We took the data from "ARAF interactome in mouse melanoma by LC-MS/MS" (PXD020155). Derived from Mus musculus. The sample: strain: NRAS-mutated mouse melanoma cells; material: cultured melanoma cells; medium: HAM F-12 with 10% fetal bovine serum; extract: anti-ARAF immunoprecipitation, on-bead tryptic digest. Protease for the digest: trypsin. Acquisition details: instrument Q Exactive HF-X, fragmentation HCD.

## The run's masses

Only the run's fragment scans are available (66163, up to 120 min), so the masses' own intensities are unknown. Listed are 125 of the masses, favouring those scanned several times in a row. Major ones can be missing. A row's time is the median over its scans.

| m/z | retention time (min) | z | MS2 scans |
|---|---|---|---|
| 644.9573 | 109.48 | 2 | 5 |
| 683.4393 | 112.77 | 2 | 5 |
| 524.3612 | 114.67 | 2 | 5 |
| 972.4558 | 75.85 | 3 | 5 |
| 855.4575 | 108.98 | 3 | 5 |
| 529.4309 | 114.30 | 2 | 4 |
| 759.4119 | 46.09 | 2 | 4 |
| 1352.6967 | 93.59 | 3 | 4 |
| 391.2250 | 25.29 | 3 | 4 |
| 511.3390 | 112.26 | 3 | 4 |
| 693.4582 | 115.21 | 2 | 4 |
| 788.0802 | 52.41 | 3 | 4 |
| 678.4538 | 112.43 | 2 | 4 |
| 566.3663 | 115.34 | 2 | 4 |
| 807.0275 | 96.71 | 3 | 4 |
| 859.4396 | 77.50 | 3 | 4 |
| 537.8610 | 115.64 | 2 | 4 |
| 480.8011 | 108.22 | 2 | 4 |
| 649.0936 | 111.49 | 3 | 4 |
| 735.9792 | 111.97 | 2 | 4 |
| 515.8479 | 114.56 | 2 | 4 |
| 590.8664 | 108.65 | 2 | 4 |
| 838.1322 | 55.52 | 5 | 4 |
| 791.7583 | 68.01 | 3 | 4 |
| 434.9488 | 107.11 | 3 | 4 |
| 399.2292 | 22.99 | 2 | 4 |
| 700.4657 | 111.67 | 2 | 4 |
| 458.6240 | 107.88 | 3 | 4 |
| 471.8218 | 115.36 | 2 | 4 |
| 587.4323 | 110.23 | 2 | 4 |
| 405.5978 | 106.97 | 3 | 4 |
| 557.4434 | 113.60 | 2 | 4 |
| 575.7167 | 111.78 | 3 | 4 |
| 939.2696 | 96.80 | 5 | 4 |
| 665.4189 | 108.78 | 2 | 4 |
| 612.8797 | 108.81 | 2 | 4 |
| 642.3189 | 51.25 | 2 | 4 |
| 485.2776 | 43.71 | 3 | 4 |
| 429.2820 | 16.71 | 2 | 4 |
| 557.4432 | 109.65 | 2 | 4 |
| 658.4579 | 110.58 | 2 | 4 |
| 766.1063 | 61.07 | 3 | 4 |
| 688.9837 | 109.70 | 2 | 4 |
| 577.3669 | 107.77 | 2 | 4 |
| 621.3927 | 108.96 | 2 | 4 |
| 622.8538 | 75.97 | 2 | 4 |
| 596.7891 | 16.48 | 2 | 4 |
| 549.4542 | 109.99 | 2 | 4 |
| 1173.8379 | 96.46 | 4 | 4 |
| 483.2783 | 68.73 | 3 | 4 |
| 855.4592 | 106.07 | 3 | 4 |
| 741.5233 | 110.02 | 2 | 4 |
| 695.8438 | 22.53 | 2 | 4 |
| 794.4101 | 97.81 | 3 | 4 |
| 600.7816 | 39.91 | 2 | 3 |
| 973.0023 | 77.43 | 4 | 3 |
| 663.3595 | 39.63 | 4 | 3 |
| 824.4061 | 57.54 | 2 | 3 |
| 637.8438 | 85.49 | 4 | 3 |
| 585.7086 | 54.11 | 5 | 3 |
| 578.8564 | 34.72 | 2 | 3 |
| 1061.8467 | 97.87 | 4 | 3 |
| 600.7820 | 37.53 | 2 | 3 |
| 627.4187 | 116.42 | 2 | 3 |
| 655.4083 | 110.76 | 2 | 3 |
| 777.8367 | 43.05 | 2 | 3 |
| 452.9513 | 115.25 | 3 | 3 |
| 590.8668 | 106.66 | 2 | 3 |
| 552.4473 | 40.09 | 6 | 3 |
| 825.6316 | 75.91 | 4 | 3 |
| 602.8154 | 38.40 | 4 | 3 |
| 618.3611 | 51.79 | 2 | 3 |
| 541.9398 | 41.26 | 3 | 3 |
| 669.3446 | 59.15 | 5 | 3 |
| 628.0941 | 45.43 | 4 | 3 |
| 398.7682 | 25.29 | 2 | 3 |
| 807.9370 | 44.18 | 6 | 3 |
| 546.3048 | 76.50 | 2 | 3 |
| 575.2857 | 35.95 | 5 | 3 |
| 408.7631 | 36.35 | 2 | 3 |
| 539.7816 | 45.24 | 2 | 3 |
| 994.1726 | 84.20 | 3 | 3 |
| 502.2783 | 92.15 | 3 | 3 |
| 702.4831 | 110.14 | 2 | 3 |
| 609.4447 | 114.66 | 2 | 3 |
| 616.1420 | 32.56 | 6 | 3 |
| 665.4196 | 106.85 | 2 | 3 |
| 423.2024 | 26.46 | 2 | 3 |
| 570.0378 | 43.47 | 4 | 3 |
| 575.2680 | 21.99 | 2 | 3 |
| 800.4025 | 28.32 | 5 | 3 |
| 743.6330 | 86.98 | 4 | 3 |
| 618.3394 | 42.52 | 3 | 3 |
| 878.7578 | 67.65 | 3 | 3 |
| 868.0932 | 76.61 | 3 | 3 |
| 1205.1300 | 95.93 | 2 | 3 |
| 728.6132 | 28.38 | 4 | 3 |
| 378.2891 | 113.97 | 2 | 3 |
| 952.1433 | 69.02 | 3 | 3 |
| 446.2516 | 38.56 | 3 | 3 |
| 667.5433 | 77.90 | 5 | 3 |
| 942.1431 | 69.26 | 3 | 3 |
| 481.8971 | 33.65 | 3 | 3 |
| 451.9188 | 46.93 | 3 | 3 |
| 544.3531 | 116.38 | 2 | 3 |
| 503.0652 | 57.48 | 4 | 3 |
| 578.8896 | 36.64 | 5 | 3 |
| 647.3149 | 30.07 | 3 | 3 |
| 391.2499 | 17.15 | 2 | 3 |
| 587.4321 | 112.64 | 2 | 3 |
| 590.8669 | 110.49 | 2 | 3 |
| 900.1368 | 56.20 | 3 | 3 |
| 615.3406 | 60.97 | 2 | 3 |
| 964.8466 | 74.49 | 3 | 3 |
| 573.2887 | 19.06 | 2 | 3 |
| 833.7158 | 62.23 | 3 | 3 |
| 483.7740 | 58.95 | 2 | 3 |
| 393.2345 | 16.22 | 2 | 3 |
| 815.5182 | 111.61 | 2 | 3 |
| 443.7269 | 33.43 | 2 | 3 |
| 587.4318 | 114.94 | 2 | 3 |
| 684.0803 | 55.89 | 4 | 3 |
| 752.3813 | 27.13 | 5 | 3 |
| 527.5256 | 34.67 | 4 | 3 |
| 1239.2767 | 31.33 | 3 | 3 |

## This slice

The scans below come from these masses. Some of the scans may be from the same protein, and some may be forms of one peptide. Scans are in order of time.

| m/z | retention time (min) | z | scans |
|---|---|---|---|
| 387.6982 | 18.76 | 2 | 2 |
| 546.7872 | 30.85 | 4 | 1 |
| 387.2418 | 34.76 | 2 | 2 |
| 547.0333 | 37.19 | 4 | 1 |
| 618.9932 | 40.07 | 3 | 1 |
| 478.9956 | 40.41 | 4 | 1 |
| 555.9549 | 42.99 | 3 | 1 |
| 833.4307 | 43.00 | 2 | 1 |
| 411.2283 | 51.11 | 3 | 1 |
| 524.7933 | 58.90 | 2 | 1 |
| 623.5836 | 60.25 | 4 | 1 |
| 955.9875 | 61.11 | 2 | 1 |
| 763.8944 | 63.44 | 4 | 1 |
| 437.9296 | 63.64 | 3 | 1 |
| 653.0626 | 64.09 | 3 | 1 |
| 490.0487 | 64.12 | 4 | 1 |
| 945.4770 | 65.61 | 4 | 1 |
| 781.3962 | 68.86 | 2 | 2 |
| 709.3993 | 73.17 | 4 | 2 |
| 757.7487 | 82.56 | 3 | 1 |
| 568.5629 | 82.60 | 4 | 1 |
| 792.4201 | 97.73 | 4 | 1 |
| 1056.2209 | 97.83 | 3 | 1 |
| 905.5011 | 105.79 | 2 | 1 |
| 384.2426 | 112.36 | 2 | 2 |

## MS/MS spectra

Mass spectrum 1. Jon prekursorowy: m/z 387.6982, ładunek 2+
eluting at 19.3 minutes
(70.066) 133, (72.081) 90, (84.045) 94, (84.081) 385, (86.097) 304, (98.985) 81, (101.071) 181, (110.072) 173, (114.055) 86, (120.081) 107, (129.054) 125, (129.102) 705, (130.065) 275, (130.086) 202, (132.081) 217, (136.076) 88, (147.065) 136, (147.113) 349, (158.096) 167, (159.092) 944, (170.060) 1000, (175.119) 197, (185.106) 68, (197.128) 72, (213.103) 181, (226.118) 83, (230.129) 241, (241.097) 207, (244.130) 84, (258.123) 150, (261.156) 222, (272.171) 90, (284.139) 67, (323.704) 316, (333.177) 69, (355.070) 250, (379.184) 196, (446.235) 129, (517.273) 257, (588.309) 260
Annotation:
159.092,immonium W
129.102,y1-H2O
84.081,immonium K-NH3
147.113,y1
588.309,y6
517.273,y5
230.129,a2
261.156,y2
130.086,y1-NH3
379.184,precursor-NH3^2+
101.071,immonium Q
258.123,b2
446.235,y4
84.045,immonium Q-NH3
244.130,y2-NH3
Candidates:
* WAAGQNK 99%

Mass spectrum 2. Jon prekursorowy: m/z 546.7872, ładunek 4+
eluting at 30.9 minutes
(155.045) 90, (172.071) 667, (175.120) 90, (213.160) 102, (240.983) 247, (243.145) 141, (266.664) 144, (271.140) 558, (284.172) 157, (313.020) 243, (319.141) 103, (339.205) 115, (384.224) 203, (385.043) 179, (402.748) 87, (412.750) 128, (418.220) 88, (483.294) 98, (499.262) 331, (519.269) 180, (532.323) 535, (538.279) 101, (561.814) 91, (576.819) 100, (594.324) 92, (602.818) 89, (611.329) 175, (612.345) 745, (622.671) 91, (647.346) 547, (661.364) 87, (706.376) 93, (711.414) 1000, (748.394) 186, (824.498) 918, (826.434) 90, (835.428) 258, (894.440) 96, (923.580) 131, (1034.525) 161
Annotation:
172.071,b2
647.346,y6
532.323,y5
835.428,y8
748.394,y7
519.269,b9^2+
611.329,b11^2+
1034.525,y10
266.664,y5^2+
319.141,b3
622.671,y17^3+
826.434,b7
155.045,b2-NH3
602.818,b11-NH3^2+
418.220,y8^2+
Candidates:
* NGFTLHRNPIAQSTDGARTK 99%

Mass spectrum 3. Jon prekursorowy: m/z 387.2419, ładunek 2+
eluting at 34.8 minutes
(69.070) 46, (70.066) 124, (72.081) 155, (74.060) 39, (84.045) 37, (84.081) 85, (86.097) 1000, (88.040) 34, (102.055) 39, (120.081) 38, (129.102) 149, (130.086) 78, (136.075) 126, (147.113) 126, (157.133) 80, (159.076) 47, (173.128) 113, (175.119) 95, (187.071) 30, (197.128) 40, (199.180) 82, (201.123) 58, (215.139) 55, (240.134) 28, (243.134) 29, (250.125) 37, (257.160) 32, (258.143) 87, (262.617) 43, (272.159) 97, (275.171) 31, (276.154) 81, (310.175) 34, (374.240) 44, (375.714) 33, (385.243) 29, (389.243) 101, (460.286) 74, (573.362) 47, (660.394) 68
Annotation:
86.097,immonium L/I
129.102,y1-H2O
147.113,y1
173.128,a2
389.243,y3
272.159,b3
258.143,y2-H2O
84.081,immonium K-NH3
276.154,y2
130.086,y1-NH3
660.394,y6
201.123,b2
215.139,int. IE-CO
573.362,y5
159.076,int. SA
102.055,immonium E
84.045,immonium E-H2O
243.134,int. IE
385.243,b4
Candidates:
* ISAIIEK 98%

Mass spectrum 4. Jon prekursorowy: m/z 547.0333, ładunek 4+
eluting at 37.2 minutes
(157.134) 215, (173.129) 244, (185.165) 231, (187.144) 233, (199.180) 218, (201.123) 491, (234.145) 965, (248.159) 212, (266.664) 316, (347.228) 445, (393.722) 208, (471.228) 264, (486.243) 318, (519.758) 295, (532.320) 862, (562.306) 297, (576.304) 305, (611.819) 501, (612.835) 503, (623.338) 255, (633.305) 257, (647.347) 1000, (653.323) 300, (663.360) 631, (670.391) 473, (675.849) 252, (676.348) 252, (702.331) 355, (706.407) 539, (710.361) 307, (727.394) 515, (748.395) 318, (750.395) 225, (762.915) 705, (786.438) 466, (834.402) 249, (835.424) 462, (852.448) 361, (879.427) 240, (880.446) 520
Against scan 2, the neutral mass is about 0.98 Da heavier. Shared peaks include scan 2's y5, y5^2+, y6, y7 and y8. Shifted by that mass, divided by the ion's charge: scan 2's b9^2+ to 519.758, b11^2+ to 611.819.
Annotation:
647.347,y6
532.320,y5
611.819,b11^2+
835.424,y8
748.395,y7
266.664,y5^2+
710.361,b13-H2O^2+
576.304,b10^2+
519.758,b9^2+
471.228,b8^2+
676.348,b12^2+ M+1
675.849,b12^2+
248.159,y2
Candidates:
* N(+0.98)GFTLHRNPIAQSTDGARTK 75%
* NGFTLHRN(+0.98)PIAQSTDGARTK 10%

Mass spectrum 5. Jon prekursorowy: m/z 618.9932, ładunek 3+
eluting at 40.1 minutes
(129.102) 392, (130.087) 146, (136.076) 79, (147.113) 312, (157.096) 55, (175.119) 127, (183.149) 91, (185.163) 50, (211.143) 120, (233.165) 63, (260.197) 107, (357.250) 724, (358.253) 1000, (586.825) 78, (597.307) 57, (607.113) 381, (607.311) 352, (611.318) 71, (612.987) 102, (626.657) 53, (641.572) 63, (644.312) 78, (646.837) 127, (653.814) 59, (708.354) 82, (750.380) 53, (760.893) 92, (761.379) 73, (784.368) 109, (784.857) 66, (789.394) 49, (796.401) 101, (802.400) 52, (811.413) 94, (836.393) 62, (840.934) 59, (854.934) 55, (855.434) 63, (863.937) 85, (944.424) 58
Annotation:
129.102,y1-H2O
147.113,y1
130.087,y1-NH3
646.837,b12^2+
612.987,precursor-H2O^3+
811.413,b15^2+
760.893,b14^2+
644.312,y11-NH3^2+
855.434,b16^2+ M+1
854.934,b16^2+
Candidates:
* (-17.03)-QAILAAQRRGEDVETSK 90%

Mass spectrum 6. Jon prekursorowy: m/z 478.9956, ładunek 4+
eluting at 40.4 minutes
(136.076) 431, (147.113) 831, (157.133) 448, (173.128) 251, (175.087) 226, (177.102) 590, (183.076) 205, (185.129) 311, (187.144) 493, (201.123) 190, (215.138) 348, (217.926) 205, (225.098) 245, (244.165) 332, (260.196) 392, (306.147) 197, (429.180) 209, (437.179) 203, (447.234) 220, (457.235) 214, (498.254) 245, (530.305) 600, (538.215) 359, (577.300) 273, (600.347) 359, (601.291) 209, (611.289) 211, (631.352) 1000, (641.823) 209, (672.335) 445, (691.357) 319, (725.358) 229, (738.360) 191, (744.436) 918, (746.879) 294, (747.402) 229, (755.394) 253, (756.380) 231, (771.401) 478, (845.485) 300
Annotation:
147.113,y1
136.076,immonium Y
600.347,y5
691.357,y11^2+
746.879,y12-NH3^2+
577.300,y9^2+
755.394,y12^2+
747.402,y6
641.823,y10^2+
183.076,b2-NH3
Candidates:
* AQGFQVEYKDFPKNNK 90%
Probably co-isolated: LTLTGAQVR/2 at m/z 479.79, with b2 215.138, y5 530.305, y6 631.352, y7 744.436, y8 845.485

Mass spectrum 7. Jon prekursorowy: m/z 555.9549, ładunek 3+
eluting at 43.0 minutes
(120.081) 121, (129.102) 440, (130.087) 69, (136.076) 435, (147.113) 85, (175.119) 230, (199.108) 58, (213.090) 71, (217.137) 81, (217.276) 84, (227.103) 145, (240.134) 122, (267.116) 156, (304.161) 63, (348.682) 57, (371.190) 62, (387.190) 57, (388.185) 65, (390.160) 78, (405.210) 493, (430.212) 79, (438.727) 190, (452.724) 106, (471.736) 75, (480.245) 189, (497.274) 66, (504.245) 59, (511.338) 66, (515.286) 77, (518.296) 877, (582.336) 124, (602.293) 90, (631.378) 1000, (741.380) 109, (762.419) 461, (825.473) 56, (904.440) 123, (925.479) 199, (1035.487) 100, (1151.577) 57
Annotation:
631.378,y5
518.296,y4
405.210,y3
762.419,y6
136.076,immonium Y
175.119,y1
925.479,y7
227.103,int. EP
904.440,b7
240.134,b2-H2O
741.380,b6
452.724,b7^2+
1035.487,b8
515.286,b4
497.274,b4-H2O
388.185,y3-NH3
304.161,y2
371.190,b6^2+
199.108,int. EP-CO
387.190,int. EKE
1151.577,y9
Candidates:
* KEKEPEYMLLTER 99%

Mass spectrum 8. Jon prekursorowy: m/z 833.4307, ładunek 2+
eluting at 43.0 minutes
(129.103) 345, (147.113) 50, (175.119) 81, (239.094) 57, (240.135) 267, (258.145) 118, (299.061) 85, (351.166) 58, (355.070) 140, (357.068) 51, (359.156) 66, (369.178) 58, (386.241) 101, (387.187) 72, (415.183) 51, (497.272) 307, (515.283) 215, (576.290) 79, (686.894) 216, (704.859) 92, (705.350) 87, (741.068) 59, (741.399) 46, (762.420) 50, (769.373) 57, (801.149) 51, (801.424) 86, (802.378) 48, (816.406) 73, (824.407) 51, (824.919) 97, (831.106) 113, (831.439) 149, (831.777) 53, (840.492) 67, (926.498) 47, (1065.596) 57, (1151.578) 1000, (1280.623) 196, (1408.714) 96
Same neutral mass as scan 7, in a different charge state and at about the same time. Recurring here: that scan's b4, y1, y6 and y9.
Annotation:
1151.578,y9
497.272,b4-H2O
240.135,b2-H2O
515.283,b4
1280.623,y10
258.145,b2
386.241,b3
824.919,precursor-NH3^2+
1408.714,y11
704.859,y11^2+
175.119,y1
576.290,y9^2+
387.187,int. EKE
369.178,int. EKE-H2O
762.420,y6
Candidates:
* KEKEPEYMLLTER 99%

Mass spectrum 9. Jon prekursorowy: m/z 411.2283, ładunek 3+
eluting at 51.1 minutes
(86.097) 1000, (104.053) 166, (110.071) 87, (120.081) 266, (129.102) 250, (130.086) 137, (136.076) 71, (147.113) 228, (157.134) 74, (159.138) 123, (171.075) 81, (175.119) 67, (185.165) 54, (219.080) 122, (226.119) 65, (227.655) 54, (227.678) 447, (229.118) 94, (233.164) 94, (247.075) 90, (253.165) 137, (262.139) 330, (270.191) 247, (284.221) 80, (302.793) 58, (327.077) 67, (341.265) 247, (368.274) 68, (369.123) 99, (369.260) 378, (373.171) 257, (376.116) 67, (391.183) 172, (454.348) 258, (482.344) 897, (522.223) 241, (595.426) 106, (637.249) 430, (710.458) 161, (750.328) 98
Annotation:
86.097,immonium L/I
482.344,b4
637.249,y5
369.260,b3
262.139,y2
454.348,a4
373.171,y3-H2O
129.102,y1-H2O
270.191,b2
341.265,a3
522.223,y4
147.113,y1
391.183,y3
104.053,immonium M
710.458,b6
130.086,y1-NH3
253.165,b2-NH3
219.080,int. DM-CO
595.426,b5
750.328,y6
233.164,b4-NH3^2+
229.118,int. LD
247.075,int. DM
376.116,int. DME
Candidates:
* IRVILDMEDK 99%

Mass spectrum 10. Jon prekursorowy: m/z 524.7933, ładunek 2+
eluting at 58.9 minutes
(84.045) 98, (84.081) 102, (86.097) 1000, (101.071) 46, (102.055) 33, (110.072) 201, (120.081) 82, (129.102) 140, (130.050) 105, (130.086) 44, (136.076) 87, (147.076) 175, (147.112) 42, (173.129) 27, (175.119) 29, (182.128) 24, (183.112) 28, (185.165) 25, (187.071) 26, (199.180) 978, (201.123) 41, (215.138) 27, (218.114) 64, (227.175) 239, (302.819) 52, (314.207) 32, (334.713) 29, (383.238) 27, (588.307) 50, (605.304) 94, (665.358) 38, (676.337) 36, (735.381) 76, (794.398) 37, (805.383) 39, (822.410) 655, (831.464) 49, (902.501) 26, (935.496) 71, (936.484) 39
Annotation:
86.097,immonium L/I
199.180,a2
822.410,y7
227.175,b2
147.076,y1
130.050,y1-NH3
84.045,immonium Q-NH3
120.081,immonium F
735.381,y6
935.496,y8
218.114,y2
588.307,y5
831.464,b7
101.071,immonium Q
201.123,int. LS
805.383,y7-NH3
314.207,b3
183.112,int. LS-H2O
173.129,int. LS-CO
187.071,int. DA
902.501,b8
Candidates:
* LLSFRVDAQ 99%

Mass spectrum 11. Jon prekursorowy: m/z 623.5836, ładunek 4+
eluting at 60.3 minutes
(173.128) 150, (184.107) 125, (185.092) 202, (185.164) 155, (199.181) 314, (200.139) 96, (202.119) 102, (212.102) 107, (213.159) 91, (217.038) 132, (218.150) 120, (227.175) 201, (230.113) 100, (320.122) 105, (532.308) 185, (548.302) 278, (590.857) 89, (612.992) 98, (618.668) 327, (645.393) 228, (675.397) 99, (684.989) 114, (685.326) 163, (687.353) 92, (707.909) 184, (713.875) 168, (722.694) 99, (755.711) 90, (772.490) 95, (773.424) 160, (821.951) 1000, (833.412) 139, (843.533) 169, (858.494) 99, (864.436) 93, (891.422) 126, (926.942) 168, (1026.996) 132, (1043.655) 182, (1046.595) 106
Annotation:
199.181,a2
227.175,b2
926.942,y16^2+
685.326,y18^3+ M+1
1026.996,y18^2+
891.422,y15^2+
218.150,y2
684.989,y18^3+
320.122,int. DGF
722.694,y19^3+
200.139,y2-H2O
755.711,y20^3+
Candidates:
* LLVITVATKENDGFHRFMNSAK 90%

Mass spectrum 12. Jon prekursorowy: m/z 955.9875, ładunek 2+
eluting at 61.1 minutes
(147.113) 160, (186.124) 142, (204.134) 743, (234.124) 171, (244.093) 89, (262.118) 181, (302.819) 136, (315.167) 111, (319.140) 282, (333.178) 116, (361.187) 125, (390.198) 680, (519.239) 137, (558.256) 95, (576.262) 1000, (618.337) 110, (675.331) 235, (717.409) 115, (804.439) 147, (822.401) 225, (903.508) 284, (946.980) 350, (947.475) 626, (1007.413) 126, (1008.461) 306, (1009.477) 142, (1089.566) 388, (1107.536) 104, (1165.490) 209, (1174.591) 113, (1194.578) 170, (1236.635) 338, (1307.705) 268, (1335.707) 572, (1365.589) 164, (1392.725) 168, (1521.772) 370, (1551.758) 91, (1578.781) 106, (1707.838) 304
Annotation:
576.262,y6
204.134,y2
390.198,y4
947.475,precursor-NH3^2+
1335.707,b12
1089.566,b10
1521.772,b14
946.980,precursor-H2O^2+
1236.635,b11
1008.461,y10
1707.838,b16
903.508,b8
1307.705,a12
675.331,y7
822.401,y8
262.118,b2
234.124,a2
1194.578,y12
1392.725,b13
147.113,y1
804.439,b7
186.124,y2-H2O
519.239,y5
361.187,b3
333.178,y3
717.409,b6
315.167,y3-H2O
618.337,b5
1578.781,b15
1107.536,y11
558.256,y6-H2O
244.093,int. GEG
Candidates:
* NFVTRVSVGEFVGEGEGK 99%

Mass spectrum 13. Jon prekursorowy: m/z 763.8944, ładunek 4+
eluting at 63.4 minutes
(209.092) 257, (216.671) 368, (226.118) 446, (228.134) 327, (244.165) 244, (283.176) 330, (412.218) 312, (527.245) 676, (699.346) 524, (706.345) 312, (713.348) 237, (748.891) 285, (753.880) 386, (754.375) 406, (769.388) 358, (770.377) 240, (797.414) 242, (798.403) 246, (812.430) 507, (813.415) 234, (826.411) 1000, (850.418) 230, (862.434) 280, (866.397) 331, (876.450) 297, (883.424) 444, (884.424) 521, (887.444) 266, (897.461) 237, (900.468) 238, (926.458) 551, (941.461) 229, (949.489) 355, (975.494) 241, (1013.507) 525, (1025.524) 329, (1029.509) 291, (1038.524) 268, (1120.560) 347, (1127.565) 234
Annotation:
926.458,y7
1013.507,b17^2+
699.346,b6
812.430,b7
949.489,b16^2+
1120.560,b9-H2O
1025.524,y8
1029.509,y17-H2O^2+
1038.524,y17^2+
887.444,b22^3+
244.165,y2
797.414,y6
975.494,b8
770.377,y13-NH3^2+
900.468,y15^2+
1127.565,b19^2+
Candidates:
* TRPSEQLYYLSRAQGFQVEYKDFPK at M+2 90%

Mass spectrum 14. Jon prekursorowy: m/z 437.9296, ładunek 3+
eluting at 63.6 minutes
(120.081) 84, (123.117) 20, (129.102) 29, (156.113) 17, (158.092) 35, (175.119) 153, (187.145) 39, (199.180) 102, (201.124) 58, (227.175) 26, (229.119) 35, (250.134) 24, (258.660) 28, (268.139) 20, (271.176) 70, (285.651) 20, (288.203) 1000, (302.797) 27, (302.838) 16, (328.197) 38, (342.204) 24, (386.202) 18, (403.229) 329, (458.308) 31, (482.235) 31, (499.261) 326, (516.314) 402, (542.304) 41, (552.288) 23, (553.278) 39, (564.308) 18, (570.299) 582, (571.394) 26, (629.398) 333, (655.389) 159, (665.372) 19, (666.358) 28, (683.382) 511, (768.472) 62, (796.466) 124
Annotation:
288.203,y2
570.299,b5
683.382,b6
516.314,y4
629.398,y5
403.229,y3
499.261,b4
655.389,a6
175.119,y1
796.466,b7
199.180,int. LL-CO
271.176,y2-NH3
768.472,a7
201.124,int. ID-CO
542.304,a5
229.119,int. ID
158.092,y1-NH3
482.235,b4-NH3
258.660,y4^2+
666.358,b6-NH3
227.175,int. LL
250.134,b4^2+
342.204,int. LID
552.288,b5-H2O
268.139,b2-NH3
285.651,b5^2+
665.372,b6-H2O
386.202,y3-NH3
Candidates:
* QRVDALLIDLR 99%

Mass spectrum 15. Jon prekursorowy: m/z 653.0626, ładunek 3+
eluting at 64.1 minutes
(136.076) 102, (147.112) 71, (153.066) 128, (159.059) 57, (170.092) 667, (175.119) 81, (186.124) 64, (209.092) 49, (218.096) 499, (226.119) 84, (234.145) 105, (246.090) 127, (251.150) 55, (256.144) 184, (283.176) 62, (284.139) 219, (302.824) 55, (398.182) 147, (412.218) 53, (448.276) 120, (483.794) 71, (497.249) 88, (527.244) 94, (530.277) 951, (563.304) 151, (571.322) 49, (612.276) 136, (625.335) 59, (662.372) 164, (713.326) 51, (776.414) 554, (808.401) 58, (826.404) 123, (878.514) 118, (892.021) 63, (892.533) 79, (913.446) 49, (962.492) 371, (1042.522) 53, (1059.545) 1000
Annotation:
878.514,y8
175.119,y1
483.794,b8^2+
892.021,b16^2+
571.322,y5
Candidates:
* AVLEQLRRLPPLPAVER 90%

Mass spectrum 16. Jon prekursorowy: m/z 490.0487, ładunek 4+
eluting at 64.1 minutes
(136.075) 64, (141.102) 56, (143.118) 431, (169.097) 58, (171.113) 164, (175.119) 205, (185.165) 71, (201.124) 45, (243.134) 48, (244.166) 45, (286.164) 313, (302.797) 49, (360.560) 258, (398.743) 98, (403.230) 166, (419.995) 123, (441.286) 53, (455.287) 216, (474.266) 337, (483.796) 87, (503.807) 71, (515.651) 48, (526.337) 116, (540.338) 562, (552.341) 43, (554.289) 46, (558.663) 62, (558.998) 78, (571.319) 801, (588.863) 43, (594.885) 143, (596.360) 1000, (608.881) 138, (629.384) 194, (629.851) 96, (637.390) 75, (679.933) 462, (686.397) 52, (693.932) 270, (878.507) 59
The same neutral mass as scan 15, at another charge and at about the same time. Recurring here: scan 15's b8^2+, y1, y5 and y8.
Annotation:
596.360,y15^3+
571.319,y5
540.338,b9^2+
143.118,a2
474.266,y4
286.164,y5^2+
693.932,b12^2+
360.560,b9^3+
175.119,y1
629.384,y16^3+
403.230,y3
171.113,b2
483.796,b8^2+
558.998,y14^3+ M+1
637.390,b11^2+
558.663,y14^3+
878.507,y8
169.097,int. PA
141.102,int. PA-CO
515.651,y13^3+
243.134,int. LE
554.289,y5-NH3
588.863,b10^2+
Candidates:
* AVLEQLRRLPPLPAVER 99%

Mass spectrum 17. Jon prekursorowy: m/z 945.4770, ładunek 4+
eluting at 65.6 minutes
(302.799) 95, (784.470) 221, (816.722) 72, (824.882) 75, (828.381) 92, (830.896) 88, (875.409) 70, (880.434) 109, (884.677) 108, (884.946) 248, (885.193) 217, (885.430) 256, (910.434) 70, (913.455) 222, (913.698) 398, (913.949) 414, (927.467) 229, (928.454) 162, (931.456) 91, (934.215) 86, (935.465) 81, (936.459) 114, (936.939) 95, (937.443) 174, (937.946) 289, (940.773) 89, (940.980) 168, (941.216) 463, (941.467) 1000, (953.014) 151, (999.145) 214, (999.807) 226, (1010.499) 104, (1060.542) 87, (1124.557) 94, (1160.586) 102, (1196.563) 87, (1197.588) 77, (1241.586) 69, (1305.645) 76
Annotation: none
Candidates: no peptide assigned

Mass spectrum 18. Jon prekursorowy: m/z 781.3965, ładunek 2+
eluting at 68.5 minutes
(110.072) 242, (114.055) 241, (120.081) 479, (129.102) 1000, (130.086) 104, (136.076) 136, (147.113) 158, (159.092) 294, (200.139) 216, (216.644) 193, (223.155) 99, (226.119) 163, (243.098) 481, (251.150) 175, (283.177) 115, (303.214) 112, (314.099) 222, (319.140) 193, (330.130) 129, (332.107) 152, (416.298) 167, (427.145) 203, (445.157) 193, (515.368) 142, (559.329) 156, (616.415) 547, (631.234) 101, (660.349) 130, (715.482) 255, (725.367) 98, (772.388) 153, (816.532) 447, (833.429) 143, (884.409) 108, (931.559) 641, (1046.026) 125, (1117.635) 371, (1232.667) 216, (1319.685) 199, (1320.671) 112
Annotation:
129.102,y1-H2O
931.559,y8
616.415,y5
243.098,b2
816.532,y7
1117.635,y9
159.092,immonium W
715.482,y6
114.055,b1
314.099,int. ESD-H2O
1232.667,y10
427.145,b4-H2O
1319.685,y11
445.157,b4
416.298,y3
147.113,y1
559.329,y9^2+
772.388,precursor-H2O^2+
332.107,int. ESD
515.368,y4
660.349,y11^2+
330.130,b3
303.214,y2
130.086,y1-NH3
631.234,b5
Candidates:
* (+42.01)-AESDWDTVTVLRK 99%

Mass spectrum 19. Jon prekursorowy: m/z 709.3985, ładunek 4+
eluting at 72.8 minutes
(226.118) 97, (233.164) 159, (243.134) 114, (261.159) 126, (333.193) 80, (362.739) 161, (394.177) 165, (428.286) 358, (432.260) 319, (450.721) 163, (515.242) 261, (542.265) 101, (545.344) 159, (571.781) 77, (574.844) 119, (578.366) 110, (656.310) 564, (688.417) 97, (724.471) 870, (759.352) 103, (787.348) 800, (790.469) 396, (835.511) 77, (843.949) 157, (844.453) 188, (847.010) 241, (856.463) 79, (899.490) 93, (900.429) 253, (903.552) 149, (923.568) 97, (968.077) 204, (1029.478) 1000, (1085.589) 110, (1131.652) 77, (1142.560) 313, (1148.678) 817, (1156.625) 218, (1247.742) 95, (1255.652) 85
Annotation:
1029.478,b9
724.471,y7
1148.678,y11
787.348,b7
656.310,b6
790.469,y15^2+
428.286,y4
432.260,int. GFKV
1142.560,b10
515.242,b9^2+
900.429,b8
847.010,y16^2+
968.077,y18^2+
844.453,b15^2+ M+1
394.177,b7^2+
450.721,b8^2+
362.739,y7^2+
843.949,b15^2+
903.552,y17^2+
574.844,y11^2+
243.134,int. LE
578.366,int. PAKPAL
759.352,a7
542.265,b5
923.568,y9
226.118,int. PQ
688.417,y13^2+
1247.742,y12
1255.652,b11
333.193,int. GFK
835.511,y8-NH3
1131.652,y11-NH3
571.781,b10^2+
Candidates:
* RNAAENMLEILGFKVPQAQPAKPALK 99%

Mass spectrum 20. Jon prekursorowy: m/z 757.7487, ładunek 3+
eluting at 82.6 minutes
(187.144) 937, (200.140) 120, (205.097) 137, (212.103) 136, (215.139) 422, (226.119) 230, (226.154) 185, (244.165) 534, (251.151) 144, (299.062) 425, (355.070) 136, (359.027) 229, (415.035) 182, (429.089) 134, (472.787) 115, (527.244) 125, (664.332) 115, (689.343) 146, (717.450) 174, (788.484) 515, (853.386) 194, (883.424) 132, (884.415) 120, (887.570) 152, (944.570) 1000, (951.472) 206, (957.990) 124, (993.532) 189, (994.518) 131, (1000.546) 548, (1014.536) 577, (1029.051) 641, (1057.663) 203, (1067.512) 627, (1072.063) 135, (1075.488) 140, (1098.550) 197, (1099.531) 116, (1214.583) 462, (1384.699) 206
Annotation:
944.570,y9
187.144,a2
1029.051,y18^2+
1067.512,b9
1014.536,b18^2+
244.165,y2
788.484,y7
1214.583,b10
215.139,b2
1384.699,b12
1057.663,y10
993.532,y17^2+
226.154,y2-H2O
717.450,y6
957.990,b17^2+
472.787,y9^2+
664.332,b11^2+
Candidates:
* TLAFERGYEFLGVAFRGLPK 99%

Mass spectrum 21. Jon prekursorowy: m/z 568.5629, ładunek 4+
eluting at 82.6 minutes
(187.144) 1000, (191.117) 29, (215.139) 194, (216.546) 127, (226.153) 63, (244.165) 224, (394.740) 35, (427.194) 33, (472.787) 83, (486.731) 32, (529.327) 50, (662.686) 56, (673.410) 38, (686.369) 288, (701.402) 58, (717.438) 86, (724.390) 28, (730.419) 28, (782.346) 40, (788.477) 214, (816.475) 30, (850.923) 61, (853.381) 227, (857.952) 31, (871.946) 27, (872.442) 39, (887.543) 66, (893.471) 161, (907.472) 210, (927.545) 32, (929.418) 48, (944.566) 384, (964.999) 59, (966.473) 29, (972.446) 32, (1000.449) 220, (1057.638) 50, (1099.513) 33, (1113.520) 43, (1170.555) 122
Same neutral mass as scan 20, at another charge and at about the same time. The peaks in common include that scan's b2, y2, y6, y7, y9 and y9^2+.
Annotation:
187.144,a2
944.566,y9
686.369,y18^3+
244.165,y2
788.477,y7
215.139,b2
717.438,y6
472.787,y9^2+
887.543,y8
226.153,y2-H2O
662.686,y17^3+
529.327,y10^2+
1057.638,y10
394.740,y7^2+
927.545,y9-NH3
Candidates:
* TLAFERGYEFLGVAFRGLPK 90%

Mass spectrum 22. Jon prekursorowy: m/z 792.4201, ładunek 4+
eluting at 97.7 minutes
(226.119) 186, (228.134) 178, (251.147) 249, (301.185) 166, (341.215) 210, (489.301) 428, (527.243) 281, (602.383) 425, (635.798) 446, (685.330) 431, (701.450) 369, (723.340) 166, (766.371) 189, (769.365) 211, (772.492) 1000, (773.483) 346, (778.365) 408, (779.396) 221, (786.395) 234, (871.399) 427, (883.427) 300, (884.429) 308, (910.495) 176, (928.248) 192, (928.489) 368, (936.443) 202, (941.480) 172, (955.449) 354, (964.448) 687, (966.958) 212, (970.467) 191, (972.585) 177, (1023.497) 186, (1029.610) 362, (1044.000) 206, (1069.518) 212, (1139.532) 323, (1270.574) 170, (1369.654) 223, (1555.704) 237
Annotation:
772.492,y8
964.448,b16^2+
635.798,b11^2+
685.330,b12^2+
489.301,y5
871.399,b14^2+
602.383,y6
778.365,b13^2+
701.450,y7
1029.610,y11
955.449,b16-H2O^2+
1139.532,b20-H2O^2+
884.429,b8
1555.704,b13
1369.654,b12
1069.518,b18^2+
769.365,b13-H2O^2+
341.215,int. AVIG
972.585,y10
1270.574,b11
301.185,y3-H2O
Candidates:
* IGFSEGRHAWEVWWEGPLGTVAVIGIATK 90%

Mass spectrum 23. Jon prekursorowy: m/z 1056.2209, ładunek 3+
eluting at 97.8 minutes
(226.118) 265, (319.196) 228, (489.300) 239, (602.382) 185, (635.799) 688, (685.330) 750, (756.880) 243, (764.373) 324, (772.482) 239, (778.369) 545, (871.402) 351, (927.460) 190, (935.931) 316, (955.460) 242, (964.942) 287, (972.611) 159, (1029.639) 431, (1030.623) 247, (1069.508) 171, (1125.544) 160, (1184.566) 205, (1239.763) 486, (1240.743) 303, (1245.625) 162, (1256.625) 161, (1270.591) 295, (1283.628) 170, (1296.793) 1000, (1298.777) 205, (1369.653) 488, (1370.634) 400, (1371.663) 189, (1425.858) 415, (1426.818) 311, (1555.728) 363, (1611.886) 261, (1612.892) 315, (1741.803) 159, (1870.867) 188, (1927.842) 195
The same neutral mass as scan 22, at another charge and at about the same time. The peaks in common include that scan's b12^2+, b13, b13^2+, b14^2+, b18^2+, y5, y6 and y8.
Annotation:
1296.793,y14
685.330,b12^2+
635.799,b11^2+
778.369,b13^2+
1369.653,b12
1239.763,y13
1029.639,y11
1555.728,b13
871.402,b14^2+
935.931,b15^2+
1612.892,y16 M+1
1270.591,b11
1611.886,y16
955.460,b9
772.482,y8
489.300,y5
319.196,y3
1927.842,b16
1870.867,b15
602.382,y6
1069.508,b18^2+
1741.803,b14
972.611,y10
Candidates:
* IGFSEGRHAWEVWWEGPLGTVAVIGIATK 90%

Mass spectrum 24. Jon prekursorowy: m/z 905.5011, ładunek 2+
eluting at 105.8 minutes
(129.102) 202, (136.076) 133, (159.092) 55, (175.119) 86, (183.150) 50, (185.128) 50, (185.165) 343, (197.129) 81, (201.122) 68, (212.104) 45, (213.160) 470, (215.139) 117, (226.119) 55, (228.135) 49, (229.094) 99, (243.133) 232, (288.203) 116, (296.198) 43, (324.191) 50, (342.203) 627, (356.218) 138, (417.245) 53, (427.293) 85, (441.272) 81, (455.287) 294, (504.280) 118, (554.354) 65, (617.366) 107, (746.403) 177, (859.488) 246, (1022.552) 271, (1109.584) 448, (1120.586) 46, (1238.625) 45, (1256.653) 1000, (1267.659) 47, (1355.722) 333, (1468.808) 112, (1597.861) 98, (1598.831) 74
Annotation:
1256.653,y10
342.203,b3
213.160,b2
1109.584,y9
185.165,a2
1355.722,y11
455.287,b4
1022.552,y8
859.488,y7
243.133,int. LE
746.403,y6
356.218,int. LEL
136.076,immonium Y
504.280,y4
215.139,int. LE-CO
288.203,y2
1468.808,y12
617.366,y5
1597.861,y13
175.119,y1
427.293,a4
201.122,int. LS
554.354,b5
417.245,y3
324.191,b3-H2O
Candidates:
* VLELVFSYLELSELR 99%

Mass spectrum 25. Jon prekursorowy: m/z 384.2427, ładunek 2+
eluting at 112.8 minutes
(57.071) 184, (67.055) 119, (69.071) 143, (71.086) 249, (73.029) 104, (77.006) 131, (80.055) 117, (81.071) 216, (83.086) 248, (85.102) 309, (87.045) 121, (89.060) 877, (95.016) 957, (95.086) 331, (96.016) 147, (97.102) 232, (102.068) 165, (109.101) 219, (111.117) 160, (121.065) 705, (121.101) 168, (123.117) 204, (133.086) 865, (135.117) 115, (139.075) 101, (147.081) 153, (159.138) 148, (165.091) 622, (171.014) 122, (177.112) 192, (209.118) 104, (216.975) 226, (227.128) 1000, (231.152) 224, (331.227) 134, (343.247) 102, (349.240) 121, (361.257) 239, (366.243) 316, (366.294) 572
Annotation: none
Candidates: no peptide assigned

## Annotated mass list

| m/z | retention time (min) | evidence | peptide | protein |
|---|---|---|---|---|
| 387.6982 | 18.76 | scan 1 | WAAGQNK | Edf1 |
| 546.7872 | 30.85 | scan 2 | NGFTLHRNPIAQSTDGARTK | Fbxo45 |
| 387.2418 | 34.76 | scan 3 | ISAIIEK | Ik |
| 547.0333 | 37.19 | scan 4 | N(+0.98)GFTLHRNPIAQSTDGARTK (site uncertain) | Fbxo45 |
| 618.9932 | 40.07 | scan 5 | (-17.03)-QAILAAQRRGEDVETSK | Edf1 |
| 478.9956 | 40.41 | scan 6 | AQGFQVEYKDFPKNNK | Stau1 |
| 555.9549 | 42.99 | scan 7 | KEKEPEYMLLTER | Stau1 |
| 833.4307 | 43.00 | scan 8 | KEKEPEYMLLTER | Stau1 |
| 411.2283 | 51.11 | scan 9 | IRVILDMEDK | Fbxo45 |
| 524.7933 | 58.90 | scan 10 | LLSFRVDAQ | Nr1d1 |
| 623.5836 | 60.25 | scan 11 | LLVITVATKENDGFHRFMNSAK | Plod2 |
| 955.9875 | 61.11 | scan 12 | NFVTRVSVGEFVGEGEGK | Stau1 |
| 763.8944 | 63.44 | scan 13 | TRPSEQLYYLSRAQGFQVEYKDFPK at M+2 | Stau1 |
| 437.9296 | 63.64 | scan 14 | QRVDALLIDLR | Med6 |
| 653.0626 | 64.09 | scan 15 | AVLEQLRRLPPLPAVER | Stau1 |
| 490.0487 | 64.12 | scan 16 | AVLEQLRRLPPLPAVER | Stau1 |
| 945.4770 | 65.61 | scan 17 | unlabelled | - |
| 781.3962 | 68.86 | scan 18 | (+42.01)-AESDWDTVTVLRK | Edf1 |
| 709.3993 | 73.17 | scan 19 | RNAAENMLEILGFKVPQAQPAKPALK | Stau1 |
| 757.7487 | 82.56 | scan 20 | TLAFERGYEFLGVAFRGLPK | Fbxo45 |
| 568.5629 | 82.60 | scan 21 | TLAFERGYEFLGVAFRGLPK | Fbxo45 |
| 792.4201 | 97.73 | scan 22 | IGFSEGRHAWEVWWEGPLGTVAVIGIATK | Fbxo45 |
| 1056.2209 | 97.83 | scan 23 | IGFSEGRHAWEVWWEGPLGTVAVIGIATK | Fbxo45 |
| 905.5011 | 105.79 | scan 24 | VLELVFSYLELSELR | Fbxo45 |
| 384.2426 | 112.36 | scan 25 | unlabelled | - |

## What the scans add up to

- Scans 1, 5 and 18: 3 peptides of Endothelial differentiation-related factor 1 (Edf1, Q9JMG1). These scans cover residues 2-14, 26-42 and 44-50 of its 148 residues.
- Scans 2, 4, 9, 20, 21, 22, 23 and 24: 5 peptides of F-box/SPRY domain-containing protein 1 (Fbxo45, Q8K3B1). These scans cover residues 43-57, 128-176 and 230-259 of its 286 residues.
- Scans 6, 7, 8, 12, 13, 15, 16 and 19: 6 peptides of Double-stranded RNA-binding protein Staufen homolog 1 (Stau1, Q9Z108). These scans cover residues 127-144, 156-172, 209-221, 252-277 and 397-424 of its 487 residues.